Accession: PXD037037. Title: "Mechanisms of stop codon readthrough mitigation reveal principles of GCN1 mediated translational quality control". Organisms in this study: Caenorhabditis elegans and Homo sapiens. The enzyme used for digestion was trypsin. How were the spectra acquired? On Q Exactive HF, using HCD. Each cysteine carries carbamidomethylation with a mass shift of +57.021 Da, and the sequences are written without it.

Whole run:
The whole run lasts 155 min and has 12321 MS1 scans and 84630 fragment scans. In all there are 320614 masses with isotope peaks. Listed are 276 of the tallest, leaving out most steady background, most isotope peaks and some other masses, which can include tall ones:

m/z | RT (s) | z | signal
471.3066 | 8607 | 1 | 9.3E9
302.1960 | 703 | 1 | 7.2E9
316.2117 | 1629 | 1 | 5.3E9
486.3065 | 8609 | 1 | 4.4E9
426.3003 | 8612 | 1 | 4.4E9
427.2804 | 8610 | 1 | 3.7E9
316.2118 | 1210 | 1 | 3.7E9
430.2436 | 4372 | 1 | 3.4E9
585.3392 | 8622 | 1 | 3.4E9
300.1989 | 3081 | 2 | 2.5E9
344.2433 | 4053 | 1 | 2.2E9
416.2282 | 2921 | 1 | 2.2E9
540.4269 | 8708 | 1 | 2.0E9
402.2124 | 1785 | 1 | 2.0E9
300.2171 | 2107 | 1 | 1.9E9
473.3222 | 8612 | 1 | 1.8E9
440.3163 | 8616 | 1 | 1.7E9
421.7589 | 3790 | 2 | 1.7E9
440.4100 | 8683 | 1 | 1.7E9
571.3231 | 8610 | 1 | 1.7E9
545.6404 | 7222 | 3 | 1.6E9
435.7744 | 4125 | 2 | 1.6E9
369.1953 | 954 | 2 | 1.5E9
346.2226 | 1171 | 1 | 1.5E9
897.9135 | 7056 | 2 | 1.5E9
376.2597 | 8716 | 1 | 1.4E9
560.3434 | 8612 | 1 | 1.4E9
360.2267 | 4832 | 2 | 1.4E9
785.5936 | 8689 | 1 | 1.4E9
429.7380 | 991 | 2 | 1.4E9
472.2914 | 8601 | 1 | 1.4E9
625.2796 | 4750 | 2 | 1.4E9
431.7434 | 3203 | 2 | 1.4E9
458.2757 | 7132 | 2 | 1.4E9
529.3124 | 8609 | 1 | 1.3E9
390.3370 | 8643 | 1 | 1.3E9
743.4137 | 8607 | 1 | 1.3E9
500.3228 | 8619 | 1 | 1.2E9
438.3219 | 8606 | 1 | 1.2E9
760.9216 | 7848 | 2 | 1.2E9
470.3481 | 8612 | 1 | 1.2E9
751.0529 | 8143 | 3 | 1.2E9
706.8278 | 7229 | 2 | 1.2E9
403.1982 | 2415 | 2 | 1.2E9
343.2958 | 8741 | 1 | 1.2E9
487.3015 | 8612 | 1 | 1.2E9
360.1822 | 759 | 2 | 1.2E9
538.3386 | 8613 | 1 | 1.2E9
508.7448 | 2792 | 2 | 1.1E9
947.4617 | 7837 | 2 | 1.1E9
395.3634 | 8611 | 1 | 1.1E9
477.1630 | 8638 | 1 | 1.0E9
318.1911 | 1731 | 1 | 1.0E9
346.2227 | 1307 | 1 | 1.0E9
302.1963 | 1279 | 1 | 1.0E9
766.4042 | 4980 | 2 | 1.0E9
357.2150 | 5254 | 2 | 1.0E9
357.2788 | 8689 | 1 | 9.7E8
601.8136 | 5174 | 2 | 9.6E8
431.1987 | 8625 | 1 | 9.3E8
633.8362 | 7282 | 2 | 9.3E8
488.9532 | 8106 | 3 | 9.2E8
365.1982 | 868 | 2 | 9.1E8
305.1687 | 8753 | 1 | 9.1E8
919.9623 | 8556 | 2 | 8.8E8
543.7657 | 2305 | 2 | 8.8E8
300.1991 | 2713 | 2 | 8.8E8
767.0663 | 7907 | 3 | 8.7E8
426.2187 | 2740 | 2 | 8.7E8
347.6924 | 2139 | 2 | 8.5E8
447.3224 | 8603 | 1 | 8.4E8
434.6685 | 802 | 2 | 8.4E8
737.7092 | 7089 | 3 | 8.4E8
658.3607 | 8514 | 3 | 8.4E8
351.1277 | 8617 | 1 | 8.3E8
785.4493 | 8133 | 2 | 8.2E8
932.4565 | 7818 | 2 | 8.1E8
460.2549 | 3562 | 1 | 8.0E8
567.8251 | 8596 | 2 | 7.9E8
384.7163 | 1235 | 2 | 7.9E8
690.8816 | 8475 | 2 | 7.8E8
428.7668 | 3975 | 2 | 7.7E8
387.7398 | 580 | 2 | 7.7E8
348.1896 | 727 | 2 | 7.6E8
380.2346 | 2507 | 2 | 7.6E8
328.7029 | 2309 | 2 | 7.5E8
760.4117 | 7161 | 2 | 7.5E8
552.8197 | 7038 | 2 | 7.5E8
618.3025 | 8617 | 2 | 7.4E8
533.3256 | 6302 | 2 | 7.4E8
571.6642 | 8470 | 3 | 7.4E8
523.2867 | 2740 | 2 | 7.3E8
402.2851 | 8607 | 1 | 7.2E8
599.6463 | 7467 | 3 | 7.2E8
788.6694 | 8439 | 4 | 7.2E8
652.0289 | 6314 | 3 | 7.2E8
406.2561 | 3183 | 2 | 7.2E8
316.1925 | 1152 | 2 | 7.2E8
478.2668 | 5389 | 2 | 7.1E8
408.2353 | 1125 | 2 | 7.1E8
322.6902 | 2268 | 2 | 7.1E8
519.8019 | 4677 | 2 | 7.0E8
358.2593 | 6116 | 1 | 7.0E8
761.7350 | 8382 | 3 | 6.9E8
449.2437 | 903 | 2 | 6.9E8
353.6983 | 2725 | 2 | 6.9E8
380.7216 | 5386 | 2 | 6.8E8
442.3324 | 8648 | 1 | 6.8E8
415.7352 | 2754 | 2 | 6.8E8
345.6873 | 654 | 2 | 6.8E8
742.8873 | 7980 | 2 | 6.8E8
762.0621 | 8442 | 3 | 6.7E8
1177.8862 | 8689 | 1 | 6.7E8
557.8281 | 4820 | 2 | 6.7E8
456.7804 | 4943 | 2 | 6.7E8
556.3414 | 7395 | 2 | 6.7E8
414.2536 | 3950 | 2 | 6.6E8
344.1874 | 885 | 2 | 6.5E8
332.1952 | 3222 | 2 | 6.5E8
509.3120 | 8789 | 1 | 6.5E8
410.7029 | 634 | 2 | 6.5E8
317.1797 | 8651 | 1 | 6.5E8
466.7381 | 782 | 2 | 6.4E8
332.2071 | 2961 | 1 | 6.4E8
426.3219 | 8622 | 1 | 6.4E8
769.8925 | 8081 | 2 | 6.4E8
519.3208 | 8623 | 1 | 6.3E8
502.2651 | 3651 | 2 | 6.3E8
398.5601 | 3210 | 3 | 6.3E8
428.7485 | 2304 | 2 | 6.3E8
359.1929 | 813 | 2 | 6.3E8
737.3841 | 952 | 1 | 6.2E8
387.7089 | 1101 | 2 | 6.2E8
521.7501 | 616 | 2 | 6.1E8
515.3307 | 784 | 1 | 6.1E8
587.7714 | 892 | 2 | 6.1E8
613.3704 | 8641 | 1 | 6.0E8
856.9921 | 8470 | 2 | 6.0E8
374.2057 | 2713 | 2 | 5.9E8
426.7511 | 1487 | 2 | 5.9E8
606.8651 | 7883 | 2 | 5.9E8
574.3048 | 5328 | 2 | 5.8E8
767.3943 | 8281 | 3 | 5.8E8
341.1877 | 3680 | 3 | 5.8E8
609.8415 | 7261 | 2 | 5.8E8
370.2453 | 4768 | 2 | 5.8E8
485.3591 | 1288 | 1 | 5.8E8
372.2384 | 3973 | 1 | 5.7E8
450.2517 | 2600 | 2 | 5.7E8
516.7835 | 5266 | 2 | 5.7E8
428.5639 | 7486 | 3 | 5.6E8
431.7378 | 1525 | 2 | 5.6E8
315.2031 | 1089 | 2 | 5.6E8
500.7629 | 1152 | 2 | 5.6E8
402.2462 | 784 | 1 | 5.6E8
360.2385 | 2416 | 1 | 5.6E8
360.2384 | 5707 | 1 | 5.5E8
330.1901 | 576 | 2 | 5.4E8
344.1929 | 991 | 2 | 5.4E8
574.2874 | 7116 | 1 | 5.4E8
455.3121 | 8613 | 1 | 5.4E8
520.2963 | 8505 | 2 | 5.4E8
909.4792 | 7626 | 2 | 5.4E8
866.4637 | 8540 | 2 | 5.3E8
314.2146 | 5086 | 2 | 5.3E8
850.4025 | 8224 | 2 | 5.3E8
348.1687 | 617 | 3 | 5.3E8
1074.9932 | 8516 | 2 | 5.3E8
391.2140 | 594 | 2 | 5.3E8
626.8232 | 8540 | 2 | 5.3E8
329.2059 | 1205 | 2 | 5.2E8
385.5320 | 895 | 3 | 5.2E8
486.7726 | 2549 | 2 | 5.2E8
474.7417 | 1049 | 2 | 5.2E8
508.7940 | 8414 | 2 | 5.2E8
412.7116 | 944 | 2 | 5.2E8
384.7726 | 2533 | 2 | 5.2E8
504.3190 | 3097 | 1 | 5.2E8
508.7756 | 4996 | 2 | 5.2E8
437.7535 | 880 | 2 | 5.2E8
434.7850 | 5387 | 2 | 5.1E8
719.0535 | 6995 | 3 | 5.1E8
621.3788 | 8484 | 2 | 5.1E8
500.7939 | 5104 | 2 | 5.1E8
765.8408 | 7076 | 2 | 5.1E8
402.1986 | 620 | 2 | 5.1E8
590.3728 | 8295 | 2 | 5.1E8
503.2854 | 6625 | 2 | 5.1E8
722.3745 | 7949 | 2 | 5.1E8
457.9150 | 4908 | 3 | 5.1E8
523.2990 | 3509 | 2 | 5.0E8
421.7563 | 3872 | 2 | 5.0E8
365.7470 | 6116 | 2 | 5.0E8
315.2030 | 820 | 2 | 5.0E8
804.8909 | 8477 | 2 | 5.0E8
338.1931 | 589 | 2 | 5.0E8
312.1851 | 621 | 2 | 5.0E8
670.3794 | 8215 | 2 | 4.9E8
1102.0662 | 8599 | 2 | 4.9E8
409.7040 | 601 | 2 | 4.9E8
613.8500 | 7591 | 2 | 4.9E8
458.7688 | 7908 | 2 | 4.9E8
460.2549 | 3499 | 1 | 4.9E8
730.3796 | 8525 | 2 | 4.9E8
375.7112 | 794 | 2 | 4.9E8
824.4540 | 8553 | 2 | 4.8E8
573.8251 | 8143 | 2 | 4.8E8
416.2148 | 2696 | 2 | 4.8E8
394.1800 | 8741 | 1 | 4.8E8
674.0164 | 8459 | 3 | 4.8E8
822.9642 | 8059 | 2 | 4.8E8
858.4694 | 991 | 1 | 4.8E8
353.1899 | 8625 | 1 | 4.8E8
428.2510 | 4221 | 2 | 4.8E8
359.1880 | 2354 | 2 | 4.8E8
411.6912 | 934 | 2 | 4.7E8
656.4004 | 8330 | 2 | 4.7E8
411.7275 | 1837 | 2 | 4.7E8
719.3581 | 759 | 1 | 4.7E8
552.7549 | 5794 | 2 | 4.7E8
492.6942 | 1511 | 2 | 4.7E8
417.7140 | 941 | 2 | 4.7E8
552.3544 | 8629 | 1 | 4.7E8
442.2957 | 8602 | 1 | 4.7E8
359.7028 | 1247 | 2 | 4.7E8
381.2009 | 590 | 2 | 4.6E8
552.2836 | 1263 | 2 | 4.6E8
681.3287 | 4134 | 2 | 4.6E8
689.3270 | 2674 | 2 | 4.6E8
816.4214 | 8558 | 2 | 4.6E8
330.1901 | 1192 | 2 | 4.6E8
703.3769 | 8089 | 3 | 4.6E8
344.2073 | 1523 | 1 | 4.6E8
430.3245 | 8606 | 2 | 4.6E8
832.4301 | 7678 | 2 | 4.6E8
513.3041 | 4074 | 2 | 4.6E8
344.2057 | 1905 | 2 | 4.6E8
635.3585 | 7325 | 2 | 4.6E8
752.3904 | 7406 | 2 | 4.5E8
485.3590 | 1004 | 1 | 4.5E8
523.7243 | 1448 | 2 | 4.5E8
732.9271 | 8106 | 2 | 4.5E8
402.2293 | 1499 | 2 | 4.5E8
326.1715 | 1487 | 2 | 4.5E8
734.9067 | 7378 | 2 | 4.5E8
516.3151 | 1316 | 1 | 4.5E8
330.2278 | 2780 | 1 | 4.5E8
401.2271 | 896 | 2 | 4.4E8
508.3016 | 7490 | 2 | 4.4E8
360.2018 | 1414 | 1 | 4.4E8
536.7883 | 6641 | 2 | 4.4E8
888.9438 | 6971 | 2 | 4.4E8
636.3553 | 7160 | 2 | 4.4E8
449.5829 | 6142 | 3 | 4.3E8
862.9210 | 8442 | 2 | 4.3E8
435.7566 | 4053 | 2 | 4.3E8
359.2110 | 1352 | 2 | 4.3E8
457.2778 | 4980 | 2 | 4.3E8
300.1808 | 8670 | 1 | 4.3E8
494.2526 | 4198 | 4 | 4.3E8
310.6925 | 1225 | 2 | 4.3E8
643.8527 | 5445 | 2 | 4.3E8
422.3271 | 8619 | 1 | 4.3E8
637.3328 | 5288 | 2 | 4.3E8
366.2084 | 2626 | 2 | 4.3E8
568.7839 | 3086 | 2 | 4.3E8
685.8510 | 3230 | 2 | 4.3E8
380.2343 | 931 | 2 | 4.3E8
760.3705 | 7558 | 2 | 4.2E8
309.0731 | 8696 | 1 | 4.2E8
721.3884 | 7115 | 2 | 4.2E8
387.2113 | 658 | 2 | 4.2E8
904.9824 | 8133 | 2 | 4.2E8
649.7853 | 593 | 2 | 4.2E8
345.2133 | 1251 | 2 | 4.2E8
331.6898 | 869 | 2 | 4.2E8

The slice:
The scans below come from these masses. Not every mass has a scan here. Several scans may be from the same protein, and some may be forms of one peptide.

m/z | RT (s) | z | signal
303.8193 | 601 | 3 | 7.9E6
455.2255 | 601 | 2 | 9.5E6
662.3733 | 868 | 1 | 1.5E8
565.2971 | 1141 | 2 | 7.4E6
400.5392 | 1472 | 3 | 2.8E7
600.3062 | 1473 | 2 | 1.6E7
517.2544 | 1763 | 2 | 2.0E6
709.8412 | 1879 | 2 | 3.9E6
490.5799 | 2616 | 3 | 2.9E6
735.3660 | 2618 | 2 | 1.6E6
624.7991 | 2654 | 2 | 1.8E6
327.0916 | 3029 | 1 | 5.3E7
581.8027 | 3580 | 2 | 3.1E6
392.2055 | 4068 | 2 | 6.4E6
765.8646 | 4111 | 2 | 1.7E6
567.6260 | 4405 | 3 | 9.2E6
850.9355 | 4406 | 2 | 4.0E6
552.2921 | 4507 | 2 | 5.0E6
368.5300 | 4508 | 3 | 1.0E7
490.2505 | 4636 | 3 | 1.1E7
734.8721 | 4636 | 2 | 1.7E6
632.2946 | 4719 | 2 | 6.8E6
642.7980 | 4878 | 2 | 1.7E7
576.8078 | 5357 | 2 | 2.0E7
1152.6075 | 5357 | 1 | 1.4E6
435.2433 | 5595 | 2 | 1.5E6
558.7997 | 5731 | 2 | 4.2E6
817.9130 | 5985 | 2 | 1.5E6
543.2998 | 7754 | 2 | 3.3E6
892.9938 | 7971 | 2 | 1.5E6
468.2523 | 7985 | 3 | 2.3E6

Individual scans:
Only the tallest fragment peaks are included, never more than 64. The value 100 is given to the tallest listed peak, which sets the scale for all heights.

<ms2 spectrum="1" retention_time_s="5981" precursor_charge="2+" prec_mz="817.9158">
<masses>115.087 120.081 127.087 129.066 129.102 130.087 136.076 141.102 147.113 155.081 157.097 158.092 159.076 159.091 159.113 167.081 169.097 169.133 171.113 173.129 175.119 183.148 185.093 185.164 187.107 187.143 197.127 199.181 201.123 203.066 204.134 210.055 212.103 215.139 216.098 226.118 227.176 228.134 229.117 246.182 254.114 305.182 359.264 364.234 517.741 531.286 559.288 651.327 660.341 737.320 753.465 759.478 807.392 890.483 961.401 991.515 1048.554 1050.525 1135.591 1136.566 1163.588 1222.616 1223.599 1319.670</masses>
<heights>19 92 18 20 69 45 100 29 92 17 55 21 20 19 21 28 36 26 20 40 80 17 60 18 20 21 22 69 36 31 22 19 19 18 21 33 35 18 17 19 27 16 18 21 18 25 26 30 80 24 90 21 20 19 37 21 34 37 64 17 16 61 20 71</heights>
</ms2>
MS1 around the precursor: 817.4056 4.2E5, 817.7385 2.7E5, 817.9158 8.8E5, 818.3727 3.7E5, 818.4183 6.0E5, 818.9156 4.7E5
Sequences that fit:
#1 SDIPSSGTSTDLDLVK	90%
Protein: Pre-mRNA-processing factor 6 (prp-6, Q9GRZ2)
Assignments: 129.102 y1-H2O | 130.087 y1-NH3 | 147.113 y1 | 203.066 b2 | 246.182 y2 | 359.264 y3 | 559.288 y11-H2O++ | 651.327 y13-H2O++ | 660.341 y13++ | 890.483 y8 | 1048.554 y10 | 1135.591 y11 | 1222.616 y12 | 1319.670 y13

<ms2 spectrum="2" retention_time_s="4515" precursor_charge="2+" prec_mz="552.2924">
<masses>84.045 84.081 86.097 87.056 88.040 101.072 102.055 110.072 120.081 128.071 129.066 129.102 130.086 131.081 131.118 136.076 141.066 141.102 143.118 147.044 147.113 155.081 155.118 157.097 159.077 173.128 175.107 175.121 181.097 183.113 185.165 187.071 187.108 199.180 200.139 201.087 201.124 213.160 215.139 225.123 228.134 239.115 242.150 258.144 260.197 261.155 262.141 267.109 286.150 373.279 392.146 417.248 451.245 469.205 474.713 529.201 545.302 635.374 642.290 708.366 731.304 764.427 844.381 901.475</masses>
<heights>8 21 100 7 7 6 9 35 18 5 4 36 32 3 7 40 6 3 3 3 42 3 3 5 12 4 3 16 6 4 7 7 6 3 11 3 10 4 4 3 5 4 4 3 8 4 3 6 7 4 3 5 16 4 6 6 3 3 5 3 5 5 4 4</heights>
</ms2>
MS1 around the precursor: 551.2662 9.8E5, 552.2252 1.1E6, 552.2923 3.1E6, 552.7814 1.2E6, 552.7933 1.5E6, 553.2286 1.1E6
Sequences that fit:
#1 TTHEFDLLK	99%
Protein: Zinc finger protein ztf-7 (ztf-7, Q20448)
Assignments: 84.045 imm(E-H2O) | 84.081 imm(K-NH3) | 86.097 imm(L/I) | 88.040 imm(D) | 102.055 imm(E) | 110.072 imm(H) | 120.081 imm(F) | 129.102 y1-H2O | 130.086 y1-NH3 | 147.113 y1 | 175.107 a2 | 239.115 int. TH | 260.197 y2 | 267.109 int. HE | 373.279 y3 | 392.146 int. EFD | 451.245 y7++ | 469.205 b4 | 529.201 int. HEFD | 635.374 y5 | 731.304 b6 | 764.427 y6 | 844.381 b7 | 901.475 y7

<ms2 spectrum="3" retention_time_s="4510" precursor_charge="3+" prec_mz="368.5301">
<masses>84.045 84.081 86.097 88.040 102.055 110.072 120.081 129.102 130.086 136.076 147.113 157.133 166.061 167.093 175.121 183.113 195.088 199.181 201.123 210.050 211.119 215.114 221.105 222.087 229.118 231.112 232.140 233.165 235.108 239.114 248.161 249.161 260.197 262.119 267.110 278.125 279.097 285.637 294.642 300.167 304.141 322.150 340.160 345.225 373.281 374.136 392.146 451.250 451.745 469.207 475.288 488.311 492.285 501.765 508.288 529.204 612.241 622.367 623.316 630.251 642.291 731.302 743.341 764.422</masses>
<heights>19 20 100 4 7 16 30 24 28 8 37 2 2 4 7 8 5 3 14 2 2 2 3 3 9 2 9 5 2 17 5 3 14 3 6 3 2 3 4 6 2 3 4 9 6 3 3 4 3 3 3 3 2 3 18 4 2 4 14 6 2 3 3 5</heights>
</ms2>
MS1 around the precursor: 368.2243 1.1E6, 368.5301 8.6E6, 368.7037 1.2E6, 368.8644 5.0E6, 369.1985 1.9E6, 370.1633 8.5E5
The same neutral mass as scan 2, in a different charge state and at about the same time. The peaks in common include scan 2's b4, b6, y1, y2, y3, y6 and y7++.
Sequences that fit:
#1 TTHEFDLLK	99%
Protein: Zinc finger protein ztf-7 (ztf-7, Q20448)
Assignments: 84.045 imm(E-H2O) | 84.081 imm(K-NH3) | 86.097 imm(L/I) | 88.040 imm(D) | 102.055 imm(E) | 110.072 imm(H) | 120.081 imm(F) | 129.102 y1-H2O | 130.086 y1-NH3 | 147.113 y1 | 201.123 int. DL-CO | 211.119 int. TH-CO | 221.105 int. TH-H2O | 229.118 int. DL | 235.108 b4++ | 239.114 int. TH | 260.197 y2 | 267.110 int. HE | 322.150 b3-H2O | 340.160 b3 | 373.281 y3 | 374.136 int. EFD-H2O | 392.146 int. EFD | 451.250 y7++ | 469.207 b4 | 488.311 y4 | 501.765 y8++ | 529.204 int. HEFD | 731.302 b6 | 764.422 y6

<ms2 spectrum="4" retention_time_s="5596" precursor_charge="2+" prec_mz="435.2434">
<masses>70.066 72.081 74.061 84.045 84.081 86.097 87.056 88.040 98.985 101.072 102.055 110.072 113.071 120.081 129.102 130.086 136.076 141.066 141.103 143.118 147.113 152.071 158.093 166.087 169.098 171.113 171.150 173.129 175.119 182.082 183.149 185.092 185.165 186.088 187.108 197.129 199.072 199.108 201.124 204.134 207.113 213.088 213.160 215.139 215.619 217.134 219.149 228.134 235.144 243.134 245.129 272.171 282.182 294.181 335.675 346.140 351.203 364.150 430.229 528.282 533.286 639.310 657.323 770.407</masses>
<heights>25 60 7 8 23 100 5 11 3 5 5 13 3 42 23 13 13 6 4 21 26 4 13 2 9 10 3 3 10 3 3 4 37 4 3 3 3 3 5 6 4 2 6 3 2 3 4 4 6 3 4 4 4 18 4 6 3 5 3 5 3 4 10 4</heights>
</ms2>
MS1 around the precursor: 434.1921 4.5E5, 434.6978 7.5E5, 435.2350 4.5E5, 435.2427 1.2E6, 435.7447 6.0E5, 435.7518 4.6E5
Sequences that fit:
#1 VIESFFK	98%
Protein: UBR-type domain-containing protein (ubr-4, A0A0S4XR36)
Assignments: 72.081 imm(V) | 84.045 imm(E-H2O) | 84.081 imm(K-NH3) | 86.097 imm(L/I) | 102.055 imm(E) | 120.081 imm(F) | 129.102 y1-H2O | 130.086 y1-NH3 | 147.113 y1 | 185.165 a2 | 213.160 b2 | 215.139 int. IE-CO | 243.134 int. IE | 294.181 y2 | 346.140 int. ESF-H2O | 364.150 int. ESF | 528.282 y4 | 639.310 y5-H2O | 657.323 y5 | 770.407 y6

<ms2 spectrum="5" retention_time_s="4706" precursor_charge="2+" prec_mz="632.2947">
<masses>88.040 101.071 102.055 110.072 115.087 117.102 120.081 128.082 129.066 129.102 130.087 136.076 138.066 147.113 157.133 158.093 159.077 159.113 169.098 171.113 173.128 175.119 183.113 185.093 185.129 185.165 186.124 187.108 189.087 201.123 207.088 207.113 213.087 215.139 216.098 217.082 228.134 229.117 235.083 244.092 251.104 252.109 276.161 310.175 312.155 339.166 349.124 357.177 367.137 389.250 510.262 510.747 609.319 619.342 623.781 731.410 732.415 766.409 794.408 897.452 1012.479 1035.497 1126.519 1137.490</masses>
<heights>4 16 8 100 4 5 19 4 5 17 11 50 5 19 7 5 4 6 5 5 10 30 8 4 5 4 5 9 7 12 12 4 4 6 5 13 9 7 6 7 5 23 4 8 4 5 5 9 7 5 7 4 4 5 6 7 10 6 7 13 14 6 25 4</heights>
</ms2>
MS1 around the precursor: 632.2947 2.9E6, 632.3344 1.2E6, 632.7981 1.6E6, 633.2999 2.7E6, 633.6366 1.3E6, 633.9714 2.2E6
Sequences that fit:
#1 HNDMFTELTR	99%
Protein: Adenosine kinase (adk-1, Q93934)
Assignments: 88.040 imm(D) | 102.055 imm(E) | 110.072 imm(H) | 120.081 imm(F) | 158.093 y1-NH3 | 175.119 y1 | 215.139 int. LT | 235.083 b2-NH3 | 252.109 b2 | 310.175 y5++ | 349.124 b3-H2O | 367.137 b3 | 389.250 y3 | 619.342 y5 | 623.781 parent-NH3++ | 766.409 y6 | 897.452 y7 | 1012.479 y8 | 1126.519 y9

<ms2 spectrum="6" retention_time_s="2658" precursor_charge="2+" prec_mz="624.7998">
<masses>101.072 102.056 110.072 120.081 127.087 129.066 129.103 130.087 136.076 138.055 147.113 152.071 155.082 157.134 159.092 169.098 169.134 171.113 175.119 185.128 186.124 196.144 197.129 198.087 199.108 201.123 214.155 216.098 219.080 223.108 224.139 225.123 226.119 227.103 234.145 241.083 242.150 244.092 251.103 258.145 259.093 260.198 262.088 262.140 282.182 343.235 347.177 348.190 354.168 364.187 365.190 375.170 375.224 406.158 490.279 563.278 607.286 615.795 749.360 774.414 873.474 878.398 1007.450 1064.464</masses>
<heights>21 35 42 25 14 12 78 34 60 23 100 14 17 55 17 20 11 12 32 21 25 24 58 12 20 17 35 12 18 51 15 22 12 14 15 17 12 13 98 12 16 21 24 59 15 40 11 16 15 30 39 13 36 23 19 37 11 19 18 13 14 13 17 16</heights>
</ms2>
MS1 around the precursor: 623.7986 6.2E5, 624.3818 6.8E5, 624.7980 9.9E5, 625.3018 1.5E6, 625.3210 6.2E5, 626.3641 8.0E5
Sequences that fit:
#1 QLEEWSQNSK	99%
Protein: NADAR domain-containing protein (CELE_T24A6.7, O61936)
Assignments: 101.072 a1 | 102.056 imm(E) | 129.103 y1-H2O | 130.087 y1-NH3 | 147.113 y1 | 159.092 imm(W) | 214.155 a2 | 224.139 b2-H2O | 225.123 b2-NH3 | 234.145 y2 | 242.150 b2 | 348.190 y3 | 354.168 b3-NH3 | 563.278 y5 | 615.795 parent-H2O++ | 749.360 y6 | 878.398 y7 | 1007.450 y8

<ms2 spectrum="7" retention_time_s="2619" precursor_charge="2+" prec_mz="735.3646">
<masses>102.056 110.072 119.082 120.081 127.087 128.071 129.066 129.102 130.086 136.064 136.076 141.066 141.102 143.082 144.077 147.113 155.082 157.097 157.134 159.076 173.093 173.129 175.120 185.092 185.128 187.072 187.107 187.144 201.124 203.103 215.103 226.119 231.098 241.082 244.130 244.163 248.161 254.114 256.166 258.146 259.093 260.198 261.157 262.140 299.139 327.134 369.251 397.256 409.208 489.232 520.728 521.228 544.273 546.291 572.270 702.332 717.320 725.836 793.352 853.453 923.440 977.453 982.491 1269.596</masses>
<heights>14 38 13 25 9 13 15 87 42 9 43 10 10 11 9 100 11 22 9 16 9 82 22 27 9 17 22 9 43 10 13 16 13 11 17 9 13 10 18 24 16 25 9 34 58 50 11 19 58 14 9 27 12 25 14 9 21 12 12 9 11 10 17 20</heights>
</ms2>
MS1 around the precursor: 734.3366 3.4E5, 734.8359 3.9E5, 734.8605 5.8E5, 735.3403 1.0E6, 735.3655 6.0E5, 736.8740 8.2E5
Sequences that fit:
#1 SLGTEEQEAQHIK	99%
Protein: Septin and tuftelin-interacting protein 1 homolog (stip-1, Q17784)
Assignments: 102.056 imm(E) | 110.072 imm(H) | 129.102 y1-H2O | 130.086 y1-NH3 | 147.113 y1 | 173.129 a2 | 201.124 b2 | 258.146 b3 | 260.198 y2 | 397.256 y3 | 853.453 y7 | 982.491 y8 | 1269.596 y11

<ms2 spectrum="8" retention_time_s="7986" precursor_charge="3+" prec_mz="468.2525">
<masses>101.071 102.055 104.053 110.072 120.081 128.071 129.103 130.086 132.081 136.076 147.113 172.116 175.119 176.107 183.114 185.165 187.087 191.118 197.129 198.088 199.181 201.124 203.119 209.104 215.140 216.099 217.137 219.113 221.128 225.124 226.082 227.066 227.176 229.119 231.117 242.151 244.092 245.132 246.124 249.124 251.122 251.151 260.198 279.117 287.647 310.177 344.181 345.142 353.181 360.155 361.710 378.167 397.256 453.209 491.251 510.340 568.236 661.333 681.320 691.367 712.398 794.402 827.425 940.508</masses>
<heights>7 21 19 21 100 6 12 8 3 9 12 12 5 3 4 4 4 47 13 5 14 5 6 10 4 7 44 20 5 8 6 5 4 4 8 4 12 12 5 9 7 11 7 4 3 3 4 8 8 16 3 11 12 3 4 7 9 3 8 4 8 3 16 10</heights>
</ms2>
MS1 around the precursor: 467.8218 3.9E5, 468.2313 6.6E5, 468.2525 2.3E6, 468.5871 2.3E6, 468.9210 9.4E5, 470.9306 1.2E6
Sequences that fit:
#1 AFMLLDSDIHLK	99%
Protein: UBR-type domain-containing protein (ubr-4, A0A0S4XR36)
Assignments: 104.053 imm(M) | 110.072 imm(H) | 120.081 imm(F) | 129.103 y1-H2O | 130.086 y1-NH3 | 147.113 y1 | 191.118 a2 | 199.181 int. LL-CO | 201.124 int. LD-CO | 217.137 int. ML-CO | 219.113 b2 | 227.176 int. LL | 229.119 int. LD | 245.132 int. ML | 251.122 int. FM-CO | 251.151 int. IH | 260.198 y2 | 279.117 int. FM | 397.256 y3 | 453.209 int. SDIH | 510.340 y4 | 712.398 y6 | 827.425 y7 | 940.508 y8

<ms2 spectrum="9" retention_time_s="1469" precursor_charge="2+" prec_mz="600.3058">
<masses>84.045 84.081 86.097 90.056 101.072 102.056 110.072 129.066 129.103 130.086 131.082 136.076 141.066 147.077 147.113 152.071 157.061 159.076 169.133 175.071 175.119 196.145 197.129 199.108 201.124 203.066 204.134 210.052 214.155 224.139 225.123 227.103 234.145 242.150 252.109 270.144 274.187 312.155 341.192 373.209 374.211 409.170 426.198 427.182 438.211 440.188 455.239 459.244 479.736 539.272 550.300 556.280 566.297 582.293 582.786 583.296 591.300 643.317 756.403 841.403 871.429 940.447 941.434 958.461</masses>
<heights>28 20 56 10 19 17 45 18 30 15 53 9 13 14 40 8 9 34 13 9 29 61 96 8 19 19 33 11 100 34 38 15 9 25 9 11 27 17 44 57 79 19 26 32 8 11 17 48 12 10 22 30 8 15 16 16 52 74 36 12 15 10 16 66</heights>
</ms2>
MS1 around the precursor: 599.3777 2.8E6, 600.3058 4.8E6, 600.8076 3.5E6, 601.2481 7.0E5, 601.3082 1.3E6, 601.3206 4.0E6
Sequences that fit:
#1 QLSDLSTNHGK	99%
Protein: Nuclear Pore complex Protein (npp-9, Q86G90)
Assignments: 84.045 imm(Q-NH3) | 84.081 imm(K-NH3) | 86.097 imm(L/I) | 101.072 a1 | 110.072 imm(H) | 129.103 y1-H2O | 130.086 y1-NH3 | 147.113 y1 | 175.071 int. SD-CO | 201.124 int. LS | 203.066 int. SD | 204.134 y2 | 214.155 a2 | 224.139 b2-H2O | 225.123 b2-NH3 | 242.150 b2 | 252.109 int. NH | 312.155 b3-NH3 | 341.192 y3 | 426.198 b4-H2O | 427.182 b4-NH3 | 438.211 y4-NH3 | 440.188 int. STNH | 455.239 y4 | 479.736 y9++ | 556.280 y5 | 591.300 parent-H2O++ | 643.317 y6 | 756.403 y7 | 841.403 b8-H2O | 871.429 y8 | 940.447 y9-H2O | 941.434 y9-NH3 | 958.461 y9

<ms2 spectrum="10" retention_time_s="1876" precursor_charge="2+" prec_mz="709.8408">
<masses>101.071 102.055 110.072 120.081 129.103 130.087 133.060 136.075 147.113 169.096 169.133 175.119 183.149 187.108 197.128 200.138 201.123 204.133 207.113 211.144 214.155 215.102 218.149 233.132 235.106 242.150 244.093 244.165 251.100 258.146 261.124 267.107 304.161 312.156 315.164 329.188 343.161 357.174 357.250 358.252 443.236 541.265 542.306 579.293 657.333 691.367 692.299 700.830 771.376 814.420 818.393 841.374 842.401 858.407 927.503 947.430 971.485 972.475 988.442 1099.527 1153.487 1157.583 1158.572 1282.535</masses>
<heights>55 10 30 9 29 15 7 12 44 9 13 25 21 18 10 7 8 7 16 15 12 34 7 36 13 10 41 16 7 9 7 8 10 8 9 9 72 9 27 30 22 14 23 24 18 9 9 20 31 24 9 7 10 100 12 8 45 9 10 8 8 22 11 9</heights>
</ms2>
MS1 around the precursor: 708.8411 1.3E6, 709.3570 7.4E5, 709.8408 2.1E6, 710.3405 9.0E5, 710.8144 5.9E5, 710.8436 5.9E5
Sequences that fit: no confident match

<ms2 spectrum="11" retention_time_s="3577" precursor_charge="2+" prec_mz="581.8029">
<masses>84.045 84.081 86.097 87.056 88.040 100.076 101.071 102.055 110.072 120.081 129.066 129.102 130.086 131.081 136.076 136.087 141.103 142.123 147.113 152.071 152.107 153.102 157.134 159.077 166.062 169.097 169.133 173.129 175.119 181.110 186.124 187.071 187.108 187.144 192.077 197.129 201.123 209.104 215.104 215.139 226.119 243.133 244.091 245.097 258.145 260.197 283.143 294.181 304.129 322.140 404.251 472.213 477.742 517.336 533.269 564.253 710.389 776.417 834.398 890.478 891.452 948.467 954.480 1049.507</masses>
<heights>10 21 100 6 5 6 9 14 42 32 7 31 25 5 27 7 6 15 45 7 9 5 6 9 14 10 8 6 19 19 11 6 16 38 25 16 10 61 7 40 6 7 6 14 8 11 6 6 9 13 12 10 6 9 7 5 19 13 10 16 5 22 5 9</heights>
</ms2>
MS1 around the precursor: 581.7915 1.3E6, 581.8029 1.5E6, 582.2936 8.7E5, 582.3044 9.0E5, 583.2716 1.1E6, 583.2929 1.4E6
Sequences that fit:
#1 LTGDGSDIGSLK	99%
Protein: ASC-1 (trip-4, G5EDK1)
Assignments: 84.081 imm(K-NH3) | 86.097 imm(L/I) | 88.040 imm(D) | 129.102 y1-H2O | 130.086 y1-NH3 | 147.113 y1 | 187.144 a2 | 197.129 b2-H2O | 215.139 b2 | 258.145 int. IGS | 260.197 y2 | 404.251 y4 | 517.336 y5 | 776.417 y8 | 891.452 y9 | 948.467 y10 | 1049.507 y11

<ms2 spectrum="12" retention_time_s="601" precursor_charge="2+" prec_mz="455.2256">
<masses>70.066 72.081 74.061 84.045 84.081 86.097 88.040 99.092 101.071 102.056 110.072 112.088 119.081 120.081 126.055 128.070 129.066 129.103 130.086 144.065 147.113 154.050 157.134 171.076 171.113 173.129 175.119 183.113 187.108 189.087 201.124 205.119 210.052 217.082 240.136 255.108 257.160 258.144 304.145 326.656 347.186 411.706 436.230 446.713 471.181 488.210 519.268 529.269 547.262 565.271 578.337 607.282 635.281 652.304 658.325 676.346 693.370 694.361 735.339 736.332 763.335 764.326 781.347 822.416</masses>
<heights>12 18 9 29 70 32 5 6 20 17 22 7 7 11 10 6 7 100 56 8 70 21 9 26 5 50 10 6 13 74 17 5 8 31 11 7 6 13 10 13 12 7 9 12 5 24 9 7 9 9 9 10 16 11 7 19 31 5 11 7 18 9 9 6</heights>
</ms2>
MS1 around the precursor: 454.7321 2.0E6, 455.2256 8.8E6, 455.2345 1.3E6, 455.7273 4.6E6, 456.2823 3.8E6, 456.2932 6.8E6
Sequences that fit:
#1 SEDRFQK	99%
Protein: Nuclear Pore complex Protein (npp-9, Q86G90)
Assignments: 84.045 imm(E-H2O) | 84.081 imm(K-NH3) | 88.040 imm(D) | 101.071 imm(Q) | 102.056 imm(E) | 112.088 imm(R-NH3) | 120.081 imm(F) | 129.103 y1-H2O | 130.086 y1-NH3 | 147.113 y1 | 189.087 a2 | 217.082 b2 | 257.160 y2-H2O | 258.144 y2-NH3 | 347.186 y5++ | 411.706 y6++ | 446.713 parent-NH3++ | 471.181 b4-NH3 | 488.210 b4 | 547.262 int. DRFQ | 578.337 y4 | 607.282 a5 | 635.281 b5 | 676.346 y5-NH3 | 693.370 y5 | 735.339 a6 | 763.335 b6 | 822.416 y6

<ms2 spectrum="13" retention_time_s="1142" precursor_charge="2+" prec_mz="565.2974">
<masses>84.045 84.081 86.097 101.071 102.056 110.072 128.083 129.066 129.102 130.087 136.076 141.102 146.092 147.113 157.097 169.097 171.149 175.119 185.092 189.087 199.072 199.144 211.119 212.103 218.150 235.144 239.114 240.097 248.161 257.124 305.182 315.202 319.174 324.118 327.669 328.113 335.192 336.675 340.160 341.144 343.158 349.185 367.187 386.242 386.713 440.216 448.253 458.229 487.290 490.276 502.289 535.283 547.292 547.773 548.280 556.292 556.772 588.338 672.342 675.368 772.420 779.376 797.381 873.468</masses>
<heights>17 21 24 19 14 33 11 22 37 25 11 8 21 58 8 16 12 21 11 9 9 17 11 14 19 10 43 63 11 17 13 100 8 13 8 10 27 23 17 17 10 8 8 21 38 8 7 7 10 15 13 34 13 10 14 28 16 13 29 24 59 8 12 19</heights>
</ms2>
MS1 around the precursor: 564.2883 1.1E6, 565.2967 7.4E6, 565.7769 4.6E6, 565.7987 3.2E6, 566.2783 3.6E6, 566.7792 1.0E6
Sequences that fit:
#1 QQTPSTTAPAK	99%
Protein: Nuclear Pore complex Protein (npp-9, Q86G90)
Assignments: 84.045 imm(Q-NH3) | 84.081 imm(K-NH3) | 101.071 a1 | 129.102 y1-H2O | 130.087 y1-NH3 | 141.102 int. AP-CO | 147.113 y1 | 157.097 int. PS-CO | 169.097 int. AP | 185.092 int. PS | 189.087 int. ST | 218.150 y2 | 235.144 y5-H2O++ | 239.114 b2-H2O | 240.097 b2-NH3 | 257.124 b2 | 315.202 y3 | 340.160 b3-H2O | 341.144 b3-NH3 | 386.242 y4 | 386.713 y8++ | 487.290 y5 | 556.292 parent-H2O++ | 588.338 y6 | 675.368 y7 | 772.420 y8 | 797.381 b8-H2O | 873.468 y9
Looks chimeric with: ESELHSVSSR [z=2] - 175.119 y1 | 349.185 y3 | 448.253 y4 | 535.283 y5 | 672.342 y6

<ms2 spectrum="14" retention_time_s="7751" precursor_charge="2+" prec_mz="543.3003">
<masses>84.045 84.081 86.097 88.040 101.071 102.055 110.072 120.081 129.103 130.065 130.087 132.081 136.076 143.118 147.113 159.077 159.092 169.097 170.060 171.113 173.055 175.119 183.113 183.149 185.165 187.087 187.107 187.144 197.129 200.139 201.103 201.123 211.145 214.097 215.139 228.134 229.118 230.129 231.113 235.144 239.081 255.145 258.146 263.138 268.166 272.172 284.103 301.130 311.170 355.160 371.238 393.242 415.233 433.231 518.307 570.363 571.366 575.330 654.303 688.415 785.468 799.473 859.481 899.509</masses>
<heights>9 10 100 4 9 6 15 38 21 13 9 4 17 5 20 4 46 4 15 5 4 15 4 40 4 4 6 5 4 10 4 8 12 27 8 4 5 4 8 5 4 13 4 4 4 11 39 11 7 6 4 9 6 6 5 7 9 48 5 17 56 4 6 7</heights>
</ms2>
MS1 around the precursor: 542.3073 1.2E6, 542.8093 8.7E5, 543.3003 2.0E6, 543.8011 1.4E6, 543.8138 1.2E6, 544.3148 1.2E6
Sequences that fit:
#1 WNPIGFVPR	99%
Protein: ASC-1 (trip-4, G5EDK1)
Assignments: 86.097 imm(L/I) | 120.081 imm(F) | 143.118 int. IG-CO | 159.092 imm(W) | 171.113 int. IG | 175.119 y1 | 183.149 int. PI-CO | 197.129 int. VP | 211.145 int. PI | 255.145 y2-NH3 | 268.166 int. PIG | 272.172 y2 | 284.103 b2-NH3 | 301.130 b2 | 371.238 y3 | 393.242 y7++ | 415.233 int. PIGF | 518.307 y4 | 575.330 y5 | 688.415 y6 | 785.468 y7 | 899.509 y8

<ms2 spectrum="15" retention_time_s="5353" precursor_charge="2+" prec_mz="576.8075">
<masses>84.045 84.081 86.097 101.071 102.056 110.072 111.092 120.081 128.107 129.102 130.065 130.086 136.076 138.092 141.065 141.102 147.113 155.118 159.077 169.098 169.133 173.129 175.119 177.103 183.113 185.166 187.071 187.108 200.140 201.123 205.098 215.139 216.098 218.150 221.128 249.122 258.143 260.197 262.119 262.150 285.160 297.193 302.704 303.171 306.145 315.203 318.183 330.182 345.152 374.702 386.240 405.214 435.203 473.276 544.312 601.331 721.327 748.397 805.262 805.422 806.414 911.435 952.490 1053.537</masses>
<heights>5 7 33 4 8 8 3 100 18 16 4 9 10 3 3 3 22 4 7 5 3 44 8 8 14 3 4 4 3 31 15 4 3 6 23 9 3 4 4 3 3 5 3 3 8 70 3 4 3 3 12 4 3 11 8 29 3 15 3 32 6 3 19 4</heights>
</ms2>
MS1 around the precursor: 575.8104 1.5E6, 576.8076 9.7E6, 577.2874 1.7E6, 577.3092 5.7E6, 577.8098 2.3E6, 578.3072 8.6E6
Sequences that fit:
#1 VTFGFGASAPAK	99%
Protein: Nuclear Pore complex Protein (npp-9, Q86G90)
Assignments: 84.081 imm(K-NH3) | 120.081 imm(F) | 129.102 y1-H2O | 130.086 y1-NH3 | 141.065 int. AS-H2O | 141.102 int. AP-CO | 147.113 y1 | 159.077 int. AS | 169.098 int. AP | 173.129 a2 | 177.103 int. FG-CO | 183.113 b2-H2O | 200.140 y2-H2O | 201.123 b2 | 205.098 int. FG | 216.098 int. GAS | 218.150 y2 | 221.128 int. TF-CO | 249.122 int. TF | 262.119 int. GFG | 297.193 y3-H2O | 306.145 int. TFG | 315.203 y3 | 330.182 b3-H2O | 374.702 y8++ | 386.240 y4 | 405.214 b4 | 473.276 y5 | 544.312 y6 | 601.331 y7 | 748.397 y8 | 805.422 y9 | 952.490 y10 | 1053.537 y11

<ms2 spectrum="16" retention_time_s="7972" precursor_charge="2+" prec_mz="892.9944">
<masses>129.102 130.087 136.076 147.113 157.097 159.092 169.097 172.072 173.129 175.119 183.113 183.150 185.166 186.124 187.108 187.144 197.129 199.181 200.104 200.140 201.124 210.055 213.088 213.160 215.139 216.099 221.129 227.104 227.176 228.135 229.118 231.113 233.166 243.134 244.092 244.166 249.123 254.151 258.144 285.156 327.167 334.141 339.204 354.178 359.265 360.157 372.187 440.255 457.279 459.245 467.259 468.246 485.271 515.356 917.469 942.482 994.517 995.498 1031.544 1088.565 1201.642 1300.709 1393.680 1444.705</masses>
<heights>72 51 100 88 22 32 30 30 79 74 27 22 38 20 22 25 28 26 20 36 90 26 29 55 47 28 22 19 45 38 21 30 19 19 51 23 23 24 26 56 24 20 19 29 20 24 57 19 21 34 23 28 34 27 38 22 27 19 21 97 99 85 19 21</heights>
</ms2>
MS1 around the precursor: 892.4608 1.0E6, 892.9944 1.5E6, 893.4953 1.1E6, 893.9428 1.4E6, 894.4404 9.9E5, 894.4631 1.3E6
Sequences that fit:
#1 SIGNIVLGNDASEGVLVK	99%
Protein: UBR-type domain-containing protein (ubr-4, A0A0S4XR36)
Assignments: 129.102 y1-H2O | 130.087 y1-NH3 | 147.113 y1 | 173.129 a2 | 183.113 b2-H2O | 201.124 b2 | 258.144 b3 | 285.156 int. IGN | 354.178 b4-H2O | 359.265 y3 | 372.187 b4 | 457.279 a5 | 459.245 y9++ | 467.259 b5-H2O | 468.246 b5-NH3 | 485.271 b5 | 515.356 y5 | 1031.544 y10 | 1088.565 y11 | 1201.642 y12 | 1300.709 y13

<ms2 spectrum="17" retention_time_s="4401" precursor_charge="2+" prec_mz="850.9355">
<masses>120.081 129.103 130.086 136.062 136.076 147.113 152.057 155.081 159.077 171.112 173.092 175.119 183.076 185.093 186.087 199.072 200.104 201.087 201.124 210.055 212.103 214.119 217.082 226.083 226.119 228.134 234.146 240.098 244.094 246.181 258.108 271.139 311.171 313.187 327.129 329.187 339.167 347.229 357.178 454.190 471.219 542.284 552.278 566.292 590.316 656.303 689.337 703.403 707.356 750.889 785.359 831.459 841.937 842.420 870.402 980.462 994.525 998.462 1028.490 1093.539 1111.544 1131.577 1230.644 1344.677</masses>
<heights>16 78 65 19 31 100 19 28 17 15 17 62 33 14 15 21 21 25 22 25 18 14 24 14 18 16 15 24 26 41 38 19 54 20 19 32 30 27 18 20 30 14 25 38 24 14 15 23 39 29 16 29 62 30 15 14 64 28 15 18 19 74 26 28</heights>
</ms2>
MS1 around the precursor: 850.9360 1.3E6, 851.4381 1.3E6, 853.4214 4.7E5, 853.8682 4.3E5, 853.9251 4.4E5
Sequences that fit:
#1 EAGVNVHYQINETVK	99%
Protein: Adenosine kinase (adk-1, Q93934)
Assignments: 129.103 y1-H2O | 130.086 y1-NH3 | 136.076 imm(Y) | 147.113 y1 | 173.092 a2 | 183.076 b2-H2O | 201.087 b2 | 201.124 int. TV | 214.119 int. VN | 226.083 int. NE-H2O | 228.134 int. IN | 240.098 b3-H2O | 244.094 int. NE | 246.181 y2 | 258.108 b3 | 271.139 int. GVN | 313.187 int. VNV | 339.167 b4-H2O | 347.229 y3 | 357.178 b4 | 454.190 b5-NH3 | 471.219 b5 | 552.278 b6-H2O | 566.292 y9++ | 590.316 y5 | 689.337 b7-H2O | 703.403 y6 | 707.356 b7 | 750.889 y13++ | 831.459 y7 | 841.937 parent-H2O++ | 842.420 parent-NH3++ | 870.402 b8 | 980.462 b9-H2O | 994.525 y8 | 998.462 b9 | 1093.539 b10-H2O | 1111.544 b10 | 1131.577 y9 | 1230.644 y10 | 1344.677 y11

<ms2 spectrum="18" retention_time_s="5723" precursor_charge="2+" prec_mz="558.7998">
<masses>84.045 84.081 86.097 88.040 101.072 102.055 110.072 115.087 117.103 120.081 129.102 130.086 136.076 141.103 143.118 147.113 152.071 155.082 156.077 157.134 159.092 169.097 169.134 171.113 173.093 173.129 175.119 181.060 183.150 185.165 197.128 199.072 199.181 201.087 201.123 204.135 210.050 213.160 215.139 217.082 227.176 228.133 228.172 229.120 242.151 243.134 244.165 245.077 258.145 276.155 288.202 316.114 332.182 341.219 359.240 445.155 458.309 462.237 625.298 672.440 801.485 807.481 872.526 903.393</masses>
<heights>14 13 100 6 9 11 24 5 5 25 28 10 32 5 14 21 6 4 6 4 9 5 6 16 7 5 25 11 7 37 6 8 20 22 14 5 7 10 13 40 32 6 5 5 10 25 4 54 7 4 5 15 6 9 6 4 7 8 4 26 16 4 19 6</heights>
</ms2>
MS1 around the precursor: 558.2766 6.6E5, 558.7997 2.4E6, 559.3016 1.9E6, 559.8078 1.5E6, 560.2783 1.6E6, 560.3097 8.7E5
Sequences that fit:
#1 DEAELTVALR	99%
Protein: NADP-dependent oxidoreductase domain-containing protein (exc-15, Q22352)
Assignments: 84.045 imm(E-H2O) | 86.097 imm(L/I) | 88.040 a1 | 102.055 imm(E) | 175.119 y1 | 217.082 a2 | 245.077 b2 | 288.202 y2 | 316.114 b3 | 359.240 y3 | 445.155 b4 | 458.309 y4 | 672.440 y6 | 801.485 y7 | 872.526 y8

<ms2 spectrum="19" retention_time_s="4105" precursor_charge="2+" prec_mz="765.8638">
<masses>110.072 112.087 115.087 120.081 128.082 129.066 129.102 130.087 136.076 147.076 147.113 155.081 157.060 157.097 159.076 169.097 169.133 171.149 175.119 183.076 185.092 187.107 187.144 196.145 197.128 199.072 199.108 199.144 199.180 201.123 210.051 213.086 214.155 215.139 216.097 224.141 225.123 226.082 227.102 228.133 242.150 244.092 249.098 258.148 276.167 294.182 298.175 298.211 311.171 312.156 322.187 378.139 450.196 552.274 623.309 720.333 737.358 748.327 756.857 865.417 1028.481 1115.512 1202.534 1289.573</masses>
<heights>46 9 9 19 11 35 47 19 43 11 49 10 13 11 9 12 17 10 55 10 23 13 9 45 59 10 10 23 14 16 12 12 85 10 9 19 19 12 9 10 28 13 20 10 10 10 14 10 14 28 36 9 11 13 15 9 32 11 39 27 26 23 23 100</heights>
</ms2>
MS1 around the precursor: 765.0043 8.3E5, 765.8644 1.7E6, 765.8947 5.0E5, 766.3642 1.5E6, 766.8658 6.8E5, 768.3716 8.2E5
Sequences that fit:
#1 QISSSYQNATEFR	99%
Protein: ASC-1 (trip-4, G5EDK1)
Assignments: 112.087 imm(R-NH3) | 120.081 imm(F) | 136.076 imm(Y) | 175.119 y1 | 201.123 int. IS | 214.155 a2 | 224.141 b2-H2O | 225.123 b2-NH3 | 242.150 b2 | 311.171 b3-H2O | 312.156 b3-NH3 | 322.187 y2 | 552.274 y4 | 623.309 y5 | 720.333 y6-NH3 | 737.358 y6 | 756.857 parent-H2O++ | 865.417 y7 | 1028.481 y8 | 1115.512 y9 | 1202.534 y10 | 1289.573 y11

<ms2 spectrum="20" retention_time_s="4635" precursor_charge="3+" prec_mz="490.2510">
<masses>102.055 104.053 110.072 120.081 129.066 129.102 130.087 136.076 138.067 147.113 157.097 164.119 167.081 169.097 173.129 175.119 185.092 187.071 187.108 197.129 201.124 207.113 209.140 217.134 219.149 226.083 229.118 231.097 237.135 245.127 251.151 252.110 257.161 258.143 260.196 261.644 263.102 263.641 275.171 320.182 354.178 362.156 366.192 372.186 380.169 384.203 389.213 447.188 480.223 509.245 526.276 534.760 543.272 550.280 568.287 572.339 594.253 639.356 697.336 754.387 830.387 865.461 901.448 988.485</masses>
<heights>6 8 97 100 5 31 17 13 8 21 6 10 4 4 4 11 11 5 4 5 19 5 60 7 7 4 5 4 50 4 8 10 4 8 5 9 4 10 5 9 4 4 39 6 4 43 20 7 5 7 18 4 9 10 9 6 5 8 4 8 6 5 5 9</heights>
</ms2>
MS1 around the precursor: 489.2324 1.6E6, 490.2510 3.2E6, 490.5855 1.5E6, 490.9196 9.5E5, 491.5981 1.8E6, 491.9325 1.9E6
Sequences that fit:
#1 HVFPSFDLHNQK	99%
Protein: Matrix non-peptidase homolog 1 (mnp-1, P46557)
Assignments: 110.072 imm(H) | 120.081 imm(F) | 129.102 y1-H2O | 130.087 y1-NH3 | 147.113 y1 | 157.097 int. PS-CO | 167.081 int. PS-H2O | 185.092 int. PS | 201.124 int. DL-CO | 209.140 a2 | 217.134 int. FP-CO | 229.118 int. DL | 237.135 b2 | 245.127 int. FP | 251.151 int. LH | 252.110 int. HN | 257.161 y2-H2O | 258.143 y2-NH3 | 263.102 int. FD | 263.641 y4++ | 275.171 y2 | 320.182 y5++ | 366.192 b3-H2O | 372.186 y3-NH3 | 380.169 int. HNQ | 384.203 b3 | 389.213 y3 | 447.188 int. PSFD | 480.223 int. DLHN | 509.245 y4-NH3 | 526.276 y4 | 534.760 y9-NH3++ | 543.272 y9++ | 550.280 b5-H2O | 568.287 b5 | 639.356 y5 | 754.387 y6 | 830.387 b7 | 901.448 y7 | 988.485 y8

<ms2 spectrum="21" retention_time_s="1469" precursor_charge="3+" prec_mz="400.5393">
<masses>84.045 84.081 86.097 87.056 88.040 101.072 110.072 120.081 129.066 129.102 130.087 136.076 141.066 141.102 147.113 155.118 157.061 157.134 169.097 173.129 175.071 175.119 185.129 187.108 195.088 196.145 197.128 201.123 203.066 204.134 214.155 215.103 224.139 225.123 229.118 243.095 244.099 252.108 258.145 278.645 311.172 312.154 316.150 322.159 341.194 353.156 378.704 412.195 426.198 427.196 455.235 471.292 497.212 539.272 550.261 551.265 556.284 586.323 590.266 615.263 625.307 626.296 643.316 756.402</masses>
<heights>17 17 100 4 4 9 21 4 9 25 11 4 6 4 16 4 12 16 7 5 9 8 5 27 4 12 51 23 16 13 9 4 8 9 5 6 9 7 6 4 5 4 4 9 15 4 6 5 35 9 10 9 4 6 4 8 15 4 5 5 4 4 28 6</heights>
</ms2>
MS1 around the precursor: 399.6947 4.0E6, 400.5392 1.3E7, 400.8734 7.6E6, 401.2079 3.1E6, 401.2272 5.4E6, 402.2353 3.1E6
The same neutral mass as scan 9, in a different charge state and at about the same time. The peaks in common include scan 9's y1, y2, y3, y4, y5, y6 and y7.
Sequences that fit:
#1 QLSDLSTNHGK	99%
Protein: Nuclear Pore complex Protein (npp-9, Q86G90)
Assignments: 84.045 imm(Q-NH3) | 84.081 imm(K-NH3) | 86.097 imm(L/I) | 87.056 imm(N) | 88.040 imm(D) | 101.072 a1 | 110.072 imm(H) | 129.102 y1-H2O | 130.087 y1-NH3 | 147.113 y1 | 173.129 int. LS-CO | 175.071 int. SD-CO | 187.108 y2-NH3 | 195.088 int. HG | 201.123 int. LS | 203.066 int. SD | 204.134 y2 | 214.155 a2 | 224.139 b2-H2O | 225.123 b2-NH3 | 229.118 int. DL | 252.108 int. NH | 278.645 y5++ | 311.172 b3-H2O | 312.154 b3-NH3 | 316.150 int. LSD | 322.159 y6++ | 341.194 y3 | 353.156 int. TNH | 378.704 y7++ | 426.198 b4-H2O | 455.235 y4 | 556.284 y5 | 625.307 y6-H2O | 626.296 y6-NH3 | 643.316 y6 | 756.402 y7

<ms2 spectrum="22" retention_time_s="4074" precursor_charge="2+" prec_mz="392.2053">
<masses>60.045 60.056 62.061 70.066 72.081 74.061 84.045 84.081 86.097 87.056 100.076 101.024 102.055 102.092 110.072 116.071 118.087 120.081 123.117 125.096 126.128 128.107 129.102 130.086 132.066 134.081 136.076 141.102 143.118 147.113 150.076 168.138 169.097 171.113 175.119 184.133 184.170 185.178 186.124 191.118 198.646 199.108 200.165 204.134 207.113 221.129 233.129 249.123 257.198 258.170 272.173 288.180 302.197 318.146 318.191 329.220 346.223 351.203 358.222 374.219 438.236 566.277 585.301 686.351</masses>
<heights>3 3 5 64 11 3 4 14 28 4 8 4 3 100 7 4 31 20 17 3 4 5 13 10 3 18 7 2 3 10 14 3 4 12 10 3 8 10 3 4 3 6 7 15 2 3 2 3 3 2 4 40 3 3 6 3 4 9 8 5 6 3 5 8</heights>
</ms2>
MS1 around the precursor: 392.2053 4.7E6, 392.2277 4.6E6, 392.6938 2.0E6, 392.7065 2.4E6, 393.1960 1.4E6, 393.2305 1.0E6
Sequences that fit:
#1 PTFSFGK	95%
Protein: Nuclear Pore complex Protein (npp-9, Q86G90)
Assignments: 60.045 imm(S) | 70.066 imm(P) | 74.061 imm(T) | 84.081 imm(K-NH3) | 120.081 imm(F) | 129.102 y1-H2O | 130.086 y1-NH3 | 147.113 y1 | 171.113 a2 | 186.124 y2-H2O | 199.108 b2 | 204.134 y2 | 351.203 y3 | 438.236 y4 | 585.301 y5 | 686.351 y6

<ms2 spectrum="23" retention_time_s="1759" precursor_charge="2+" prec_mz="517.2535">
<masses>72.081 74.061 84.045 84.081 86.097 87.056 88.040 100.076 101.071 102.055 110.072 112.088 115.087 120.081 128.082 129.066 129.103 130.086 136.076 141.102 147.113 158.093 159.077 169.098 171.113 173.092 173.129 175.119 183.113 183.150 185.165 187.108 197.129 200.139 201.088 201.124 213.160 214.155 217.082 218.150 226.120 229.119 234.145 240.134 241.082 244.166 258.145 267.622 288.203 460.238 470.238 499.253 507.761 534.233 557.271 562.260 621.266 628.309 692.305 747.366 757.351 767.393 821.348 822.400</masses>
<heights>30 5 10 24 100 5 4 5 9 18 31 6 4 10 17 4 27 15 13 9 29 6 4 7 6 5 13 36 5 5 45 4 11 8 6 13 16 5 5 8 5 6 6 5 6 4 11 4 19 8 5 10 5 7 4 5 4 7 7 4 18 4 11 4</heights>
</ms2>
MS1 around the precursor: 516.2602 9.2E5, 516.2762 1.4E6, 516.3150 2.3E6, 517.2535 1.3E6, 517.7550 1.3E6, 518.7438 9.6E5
Sequences that fit:
#1 LVEASPM(ox)DR	70%
Protein: NADAR domain-containing protein (CELE_T24A6.7, O61936), if the peptide is right
Assignments: 72.081 imm(V) | 84.045 imm(E-H2O) | 86.097 imm(L/I) | 88.040 imm(D) | 102.055 imm(E) | 112.088 imm(R-NH3) | 158.093 y1-NH3 | 175.119 y1 | 185.165 a2 | 213.160 b2 | 267.622 y4++ | 470.238 y4-CH4SO | 534.233 y4 | 557.271 y5-CH4SO | 621.266 y5 | 628.309 y6-CH4SO | 692.305 y6 | 757.351 y7-CH4SO | 821.348 y7

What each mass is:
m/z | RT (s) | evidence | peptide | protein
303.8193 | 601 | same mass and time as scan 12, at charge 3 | SEDRFQK | npp-9
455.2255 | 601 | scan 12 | SEDRFQK | npp-9
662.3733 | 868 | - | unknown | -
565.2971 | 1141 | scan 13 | QQTPSTTAPAK | npp-9
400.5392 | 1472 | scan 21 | QLSDLSTNHGK | npp-9
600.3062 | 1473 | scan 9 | QLSDLSTNHGK | npp-9
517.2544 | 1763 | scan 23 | LVEASPM(ox)DR (uncertain) | NADAR domain-containing protein (O61936), if the peptide is right
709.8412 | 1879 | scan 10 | unknown | -
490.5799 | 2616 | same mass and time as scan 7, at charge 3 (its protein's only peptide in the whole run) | SLGTEEQEAQHIK | stip-1 (rests on one peptide)
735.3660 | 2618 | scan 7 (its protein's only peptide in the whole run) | SLGTEEQEAQHIK | stip-1 (rests on one peptide)
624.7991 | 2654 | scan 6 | QLEEWSQNSK | NADAR domain-containing protein (O61936)
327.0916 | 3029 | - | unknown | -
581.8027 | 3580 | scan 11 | LTGDGSDIGSLK | trip-4
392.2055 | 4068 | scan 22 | PTFSFGK | npp-9
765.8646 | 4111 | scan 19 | QISSSYQNATEFR | trip-4
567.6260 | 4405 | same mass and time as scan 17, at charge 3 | EAGVNVHYQINETVK | adk-1
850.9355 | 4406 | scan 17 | EAGVNVHYQINETVK | adk-1
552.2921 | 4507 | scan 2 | TTHEFDLLK | ztf-7
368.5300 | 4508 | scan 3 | TTHEFDLLK | ztf-7
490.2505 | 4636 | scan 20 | HVFPSFDLHNQK | mnp-1
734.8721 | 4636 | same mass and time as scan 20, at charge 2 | HVFPSFDLHNQK | mnp-1
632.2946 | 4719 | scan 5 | HNDMFTELTR | adk-1
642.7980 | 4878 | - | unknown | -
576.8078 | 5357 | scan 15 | VTFGFGASAPAK | npp-9
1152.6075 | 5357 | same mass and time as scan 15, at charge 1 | VTFGFGASAPAK | npp-9
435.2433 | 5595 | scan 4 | VIESFFK | ubr-4
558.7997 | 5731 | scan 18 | DEAELTVALR | exc-15
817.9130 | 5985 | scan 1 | SDIPSSGTSTDLDLVK | prp-6
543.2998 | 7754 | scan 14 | WNPIGFVPR | trip-4
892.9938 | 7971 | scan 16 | SIGNIVLGNDASEGVLVK | ubr-4
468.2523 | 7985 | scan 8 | AFMLLDSDIHLK | ubr-4

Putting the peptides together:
- Scans 4, 8 and 16: 3 peptides of UBR-type domain-containing protein (ubr-4, A0A0S4XR36). These scans cover residues 1035-1041, 1182-1193 and 3690-3707 of its 4218 residues.
- Scans 5 and 17: 2 peptides of Adenosine kinase (adk-1, Q93934). These scans cover residues 45-54 and 104-118 of its 342 residues.
- Scans 9, 12, 13, 15, 21 and 22: 5 peptides of Nuclear Pore complex Protein (npp-9, Q86G90). These scans cover residues 54-71, 512-523 and 639-656 of its 884 residues.
- Scans 11, 14 and 19: 3 peptides of ASC-1 (trip-4, G5EDK1). These scans cover residues 97-121 and 236-244 of its 425 residues.